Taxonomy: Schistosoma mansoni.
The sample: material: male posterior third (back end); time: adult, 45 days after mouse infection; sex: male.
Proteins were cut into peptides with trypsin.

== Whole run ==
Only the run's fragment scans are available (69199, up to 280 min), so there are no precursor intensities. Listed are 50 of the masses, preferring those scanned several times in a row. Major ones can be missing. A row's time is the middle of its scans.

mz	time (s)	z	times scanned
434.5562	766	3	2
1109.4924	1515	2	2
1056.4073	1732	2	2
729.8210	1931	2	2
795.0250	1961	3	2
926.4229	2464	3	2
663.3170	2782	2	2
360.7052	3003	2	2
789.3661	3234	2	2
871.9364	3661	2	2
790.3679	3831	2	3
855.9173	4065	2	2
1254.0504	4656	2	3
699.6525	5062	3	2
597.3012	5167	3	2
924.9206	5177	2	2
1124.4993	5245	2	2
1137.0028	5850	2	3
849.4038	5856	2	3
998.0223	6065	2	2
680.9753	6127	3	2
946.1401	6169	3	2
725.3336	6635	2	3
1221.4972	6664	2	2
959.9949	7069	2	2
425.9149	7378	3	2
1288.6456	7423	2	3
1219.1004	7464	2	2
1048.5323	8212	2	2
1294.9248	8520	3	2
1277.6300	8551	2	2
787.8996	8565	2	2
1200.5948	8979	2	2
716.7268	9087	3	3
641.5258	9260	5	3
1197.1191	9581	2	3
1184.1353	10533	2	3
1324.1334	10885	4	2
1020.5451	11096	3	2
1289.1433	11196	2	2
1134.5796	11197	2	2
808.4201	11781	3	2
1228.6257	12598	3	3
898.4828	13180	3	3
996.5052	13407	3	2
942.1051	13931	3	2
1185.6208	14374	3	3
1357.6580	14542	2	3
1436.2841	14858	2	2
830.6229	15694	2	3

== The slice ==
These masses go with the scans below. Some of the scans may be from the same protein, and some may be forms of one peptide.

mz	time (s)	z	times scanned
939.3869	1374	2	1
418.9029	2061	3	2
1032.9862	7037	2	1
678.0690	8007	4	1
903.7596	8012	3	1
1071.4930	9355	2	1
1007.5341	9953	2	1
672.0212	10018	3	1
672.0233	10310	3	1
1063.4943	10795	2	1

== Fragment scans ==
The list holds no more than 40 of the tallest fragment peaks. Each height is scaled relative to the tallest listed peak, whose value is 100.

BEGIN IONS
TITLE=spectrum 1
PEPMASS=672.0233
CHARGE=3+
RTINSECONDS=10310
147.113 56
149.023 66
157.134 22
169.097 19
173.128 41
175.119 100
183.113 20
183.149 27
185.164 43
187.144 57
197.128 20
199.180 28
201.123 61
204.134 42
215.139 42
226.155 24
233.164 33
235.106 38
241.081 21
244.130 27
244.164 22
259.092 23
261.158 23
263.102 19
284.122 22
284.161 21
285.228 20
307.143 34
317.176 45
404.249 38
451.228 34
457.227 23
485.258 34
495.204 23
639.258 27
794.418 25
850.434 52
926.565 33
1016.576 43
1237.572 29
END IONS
Explained peaks: {"147.113": "y1", "204.134": "y2", "404.249": "y4", "1237.572": "b11", "244.130": "a3"}
Interpretation: DGVIDKHDLEDIFISLGK - 60%
Protein: Myosin regulatory light chain ef-hand protein (A0A5K4FCT1), if the peptide is right

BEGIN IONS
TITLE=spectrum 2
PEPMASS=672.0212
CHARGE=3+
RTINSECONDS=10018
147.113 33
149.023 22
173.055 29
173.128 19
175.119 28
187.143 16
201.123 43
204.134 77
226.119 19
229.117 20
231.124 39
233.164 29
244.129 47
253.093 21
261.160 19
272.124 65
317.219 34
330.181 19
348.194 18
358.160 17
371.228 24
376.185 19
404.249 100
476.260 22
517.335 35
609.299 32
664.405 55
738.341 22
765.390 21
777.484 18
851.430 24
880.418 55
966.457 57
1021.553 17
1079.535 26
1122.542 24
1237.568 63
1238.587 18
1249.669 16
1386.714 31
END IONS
Explained peaks: {"404.249": "y4", "204.134": "y2", "272.124": "b3", "1237.568": "b11", "664.405": "y6", "880.418": "b8", "244.129": "a3", "201.123": "int IS", "517.335": "y5", "317.219": "y3", "147.113": "y1", "1386.714": "y12", "233.164": "int IF-CO", "173.055": "b2", "371.228": "int ISLG", "1122.542": "b10", "765.390": "b7", "253.093": "int HD", "229.117": "int ID", "376.185": "int DIF", "330.181": "int FIS-H2O", "173.128": "int IS-CO", "261.160": "int IF", "777.484": "y7", "348.194": "int FIS", "358.160": "int DLE", "1021.553": "y9", "1249.669": "y11"}
Interpretation: DGVIDKHDLEDIFISLGK - 99%
Protein: Myosin regulatory light chain ef-hand protein (A0A5K4FCT1)

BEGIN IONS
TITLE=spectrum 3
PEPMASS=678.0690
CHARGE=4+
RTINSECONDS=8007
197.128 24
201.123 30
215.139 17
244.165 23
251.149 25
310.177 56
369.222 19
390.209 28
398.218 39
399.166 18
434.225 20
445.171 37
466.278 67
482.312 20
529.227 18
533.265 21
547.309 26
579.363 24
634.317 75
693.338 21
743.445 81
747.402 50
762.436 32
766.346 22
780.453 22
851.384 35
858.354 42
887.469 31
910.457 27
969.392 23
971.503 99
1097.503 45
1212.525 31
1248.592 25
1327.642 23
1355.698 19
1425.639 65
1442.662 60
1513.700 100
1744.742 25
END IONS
Explained peaks: {"1513.700": "b13", "1425.639": "b12-NH3", "1442.662": "b12", "310.177": "y2", "858.354": "y7", "398.218": "int LFH", "1248.592": "b10", "969.392": "y8-NH3", "693.338": "b11++"}
Interpretation: WSNEKVDELFHGAPIQDGNFDYK - 90%
Protein: Myosin regulatory light chain ef-hand protein (A0A5K4FCT1)

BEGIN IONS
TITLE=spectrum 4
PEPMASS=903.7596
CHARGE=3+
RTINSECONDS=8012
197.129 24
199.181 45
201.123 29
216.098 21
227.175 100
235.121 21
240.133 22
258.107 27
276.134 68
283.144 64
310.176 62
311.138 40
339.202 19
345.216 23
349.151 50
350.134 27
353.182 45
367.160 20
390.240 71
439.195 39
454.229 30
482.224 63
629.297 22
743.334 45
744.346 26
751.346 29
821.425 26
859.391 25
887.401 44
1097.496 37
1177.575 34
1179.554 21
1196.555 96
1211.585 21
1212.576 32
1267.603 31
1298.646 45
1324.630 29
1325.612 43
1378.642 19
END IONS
Explained peaks: {"1196.555": "y10", "310.176": "y2", "743.334": "y6", "1267.603": "y11", "454.229": "int PIQD", "1324.630": "y12", "859.391": "b7", "339.202": "int PIQ"}
Interpretation: WSNEKVDELFHGAPIQDGNFDYK - 90%
Protein: Myosin regulatory light chain ef-hand protein (A0A5K4FCT1)

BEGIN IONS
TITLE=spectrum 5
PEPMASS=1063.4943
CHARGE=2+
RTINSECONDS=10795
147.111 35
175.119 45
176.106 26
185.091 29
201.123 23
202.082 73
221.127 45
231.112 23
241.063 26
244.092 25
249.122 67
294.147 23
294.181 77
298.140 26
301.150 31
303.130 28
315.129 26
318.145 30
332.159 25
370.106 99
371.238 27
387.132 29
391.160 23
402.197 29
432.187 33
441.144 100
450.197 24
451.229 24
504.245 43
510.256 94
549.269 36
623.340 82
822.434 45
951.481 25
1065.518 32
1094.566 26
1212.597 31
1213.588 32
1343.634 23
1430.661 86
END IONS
Explained peaks: {"510.256": "y4", "1430.661": "y12", "623.340": "y5", "294.181": "y2", "202.082": "int SN", "249.122": "b2", "822.434": "y7", "221.127": "a2", "549.269": "b5", "147.111": "y1", "432.187": "b4-H2O", "1065.518": "y9", "1212.597": "y10", "301.150": "int SNV", "318.145": "b3-H2O", "402.197": "int TSNV", "303.130": "int TSN", "315.129": "int NEA", "244.092": "int NE", "951.481": "y8", "450.197": "b4", "231.112": "b2-H2O", "1343.634": "y11", "391.160": "int FNE", "201.123": "int IS"}
Interpretation: FTSNVFSMFNEAQISEFK - 99%
Protein: Myosin regulatory light chain ef-hand protein (A0A5K4FCT1)

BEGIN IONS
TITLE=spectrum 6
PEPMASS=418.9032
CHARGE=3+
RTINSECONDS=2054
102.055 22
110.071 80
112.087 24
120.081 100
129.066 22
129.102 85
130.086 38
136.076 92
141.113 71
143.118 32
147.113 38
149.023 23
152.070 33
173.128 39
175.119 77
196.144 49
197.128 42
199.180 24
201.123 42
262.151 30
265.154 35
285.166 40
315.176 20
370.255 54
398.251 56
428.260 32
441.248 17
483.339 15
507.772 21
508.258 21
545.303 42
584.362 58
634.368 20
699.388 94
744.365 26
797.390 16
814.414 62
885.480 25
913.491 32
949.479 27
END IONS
Explained peaks: {"120.081": "Imm-F", "129.102": "y1-H2O", "110.071": "Imm-H", "398.251": "b3", "370.255": "a3", "285.166": "b2", "130.086": "y1-NH3", "147.113": "y1", "744.365": "y6", "112.087": "Imm-R-NH3", "102.055": "Imm-E"}
Interpretation: RQILPFEHSK - 90%
Protein: Multifunctional fusion protein (A0A3Q0KGZ5)

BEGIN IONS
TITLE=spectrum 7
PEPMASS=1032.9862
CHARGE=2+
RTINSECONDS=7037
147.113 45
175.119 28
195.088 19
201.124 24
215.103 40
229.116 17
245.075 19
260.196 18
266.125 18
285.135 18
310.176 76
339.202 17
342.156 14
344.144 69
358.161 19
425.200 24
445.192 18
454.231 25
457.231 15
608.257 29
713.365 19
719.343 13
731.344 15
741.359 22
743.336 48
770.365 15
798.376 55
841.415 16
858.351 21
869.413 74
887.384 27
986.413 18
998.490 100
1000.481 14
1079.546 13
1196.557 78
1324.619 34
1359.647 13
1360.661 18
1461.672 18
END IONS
Compared with scan 3, this peptide measures about 644.29 Da lighter. Shared peaks include scan 3's y2 and y7. Moved by the same mass: that scan's b12 to 798.376 (b7 here), b13 to 869.413 (b8 here).
Explained peaks: {"1196.557": "y10", "310.176": "y2", "869.413": "b8", "344.144": "b3", "798.376": "b7", "743.336": "y6", "147.113": "y1", "215.103": "b2", "1324.619": "y12", "454.231": "int PIQD", "425.200": "y3", "741.359": "b6", "858.351": "y7", "195.088": "int HG", "245.075": "int DE", "358.161": "int DEL", "713.365": "a6", "1461.672": "y13", "285.135": "int FH", "266.125": "int HGA", "986.413": "y8", "339.202": "int PIQ", "841.415": "a8", "731.344": "y13++", "457.231": "b4", "342.156": "int FHG", "1079.546": "b10"}
Interpretation: VDELFHGAPIQDGNFDYK - 99%
Protein: Myosin regulatory light chain ef-hand protein (A0A5K4FCT1)

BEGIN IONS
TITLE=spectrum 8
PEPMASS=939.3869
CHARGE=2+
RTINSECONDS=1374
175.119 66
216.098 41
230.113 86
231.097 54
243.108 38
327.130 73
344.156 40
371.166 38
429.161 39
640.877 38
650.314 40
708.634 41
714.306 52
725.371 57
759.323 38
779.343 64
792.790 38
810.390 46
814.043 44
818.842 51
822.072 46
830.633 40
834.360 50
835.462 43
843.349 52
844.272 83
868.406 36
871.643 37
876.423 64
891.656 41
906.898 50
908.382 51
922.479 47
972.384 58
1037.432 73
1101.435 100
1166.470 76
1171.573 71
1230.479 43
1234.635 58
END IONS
Explained peaks: {"1101.435": "b9", "230.113": "y2-H2O", "1037.432": "b9-CH4SO", "972.384": "b8", "231.097": "y2-NH3", "843.349": "b7", "714.306": "b6", "1230.479": "b10", "344.156": "y3-H2O", "759.323": "y7-H2O"}
Interpretation: MIM[Oxidation]HGQEEEEGQTNQT - 70% / M[Oxidation]IMHGQEEEEGQTNQT - 20%
Protein: Myosin regulatory light chain ef-hand protein (A0A5K4FCT1)

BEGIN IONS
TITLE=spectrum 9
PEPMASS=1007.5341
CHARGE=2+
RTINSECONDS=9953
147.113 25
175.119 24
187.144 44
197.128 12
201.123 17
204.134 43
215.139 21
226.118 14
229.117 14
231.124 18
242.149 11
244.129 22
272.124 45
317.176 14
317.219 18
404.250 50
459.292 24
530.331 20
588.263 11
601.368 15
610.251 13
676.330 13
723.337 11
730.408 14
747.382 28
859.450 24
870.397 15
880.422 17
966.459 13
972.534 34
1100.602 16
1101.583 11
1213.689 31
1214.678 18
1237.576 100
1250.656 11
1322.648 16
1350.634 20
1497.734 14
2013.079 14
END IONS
Same neutral mass as scan 2, at another charge. Recurring here: that scan's b3, b8, b11, y1, y2, y3 and y4.
Explained peaks: {"1237.576": "b11", "404.250": "y4", "272.124": "b3", "204.134": "y2", "747.382": "b7-H2O", "147.113": "y1", "244.129": "a3", "1350.634": "b12", "317.219": "y3", "880.422": "b8", "201.123": "int IS", "1497.734": "b13", "229.117": "int ID"}
Interpretation: DGVIDKHDLEDIFISLGK - 90%
Protein: Myosin regulatory light chain ef-hand protein (A0A5K4FCT1)

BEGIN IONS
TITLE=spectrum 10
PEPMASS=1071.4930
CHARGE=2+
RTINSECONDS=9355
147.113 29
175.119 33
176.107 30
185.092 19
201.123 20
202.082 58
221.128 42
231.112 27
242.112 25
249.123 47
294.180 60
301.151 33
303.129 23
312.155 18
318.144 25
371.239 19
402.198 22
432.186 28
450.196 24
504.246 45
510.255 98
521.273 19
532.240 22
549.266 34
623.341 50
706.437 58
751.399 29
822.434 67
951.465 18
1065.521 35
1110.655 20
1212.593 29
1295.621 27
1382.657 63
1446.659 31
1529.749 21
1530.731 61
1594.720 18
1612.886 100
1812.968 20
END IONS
Relative to scan 5, this peptide measures about 16.00 Da heavier. Recurring here: scan 5's b5, y1, y2, y4, y5, y7, y9 and y10. Shifted by that mass: that scan's y12 to 1446.659.
Explained peaks: {"510.255": "y4", "822.434": "y7", "1382.657": "y12-CH4SO", "294.180": "y2", "202.082": "int SN", "623.341": "y5", "249.123": "b2", "221.128": "a2", "1065.521": "y9", "549.266": "b5", "301.151": "int SNV", "1446.659": "y12", "1212.593": "y10", "147.113": "y1", "751.399": "y6", "432.186": "b4-H2O", "231.112": "b2-H2O", "1295.621": "y11-CH4SO", "318.144": "b3-H2O", "450.196": "b4", "303.129": "int TSN", "402.198": "int TSNV", "532.240": "b5-NH3", "201.123": "int IS", "521.273": "a5"}
Interpretation: FTSNVFSM[Oxidation]FNEAQISEFK - 99%
Protein: Myosin regulatory light chain ef-hand protein (A0A5K4FCT1)

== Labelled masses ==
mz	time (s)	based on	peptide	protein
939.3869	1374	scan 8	MIM[Oxidation]HGQEEEEGQTNQT (site uncertain)	Myosin regulatory light chain ef-hand protein (A0A5K4FCT1)
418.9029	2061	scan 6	RQILPFEHSK	Multifunctional fusion protein (A0A3Q0KGZ5)
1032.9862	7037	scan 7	VDELFHGAPIQDGNFDYK	Myosin regulatory light chain ef-hand protein (A0A5K4FCT1)
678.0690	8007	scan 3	WSNEKVDELFHGAPIQDGNFDYK	Myosin regulatory light chain ef-hand protein (A0A5K4FCT1)
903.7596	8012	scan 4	WSNEKVDELFHGAPIQDGNFDYK	Myosin regulatory light chain ef-hand protein (A0A5K4FCT1)
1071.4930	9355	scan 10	FTSNVFSM[Oxidation]FNEAQISEFK	Myosin regulatory light chain ef-hand protein (A0A5K4FCT1)
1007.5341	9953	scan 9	DGVIDKHDLEDIFISLGK	Myosin regulatory light chain ef-hand protein (A0A5K4FCT1)
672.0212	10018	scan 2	DGVIDKHDLEDIFISLGK	Myosin regulatory light chain ef-hand protein (A0A5K4FCT1)
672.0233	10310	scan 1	DGVIDKHDLEDIFISLGK (uncertain)	Myosin regulatory light chain ef-hand protein (A0A5K4FCT1), if the peptide is right
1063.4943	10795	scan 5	FTSNVFSMFNEAQISEFK	Myosin regulatory light chain ef-hand protein (A0A5K4FCT1)

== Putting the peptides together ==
- Scans 2, 3, 4, 5, 7, 8, 9 and 10: 5 peptides of Myosin regulatory light chain ef-hand protein (A0A5K4FCT1). These scans cover residues 17-34, 45-62, 133-155 and 160-175 of its 175 residues. Scan 1 may belong here too.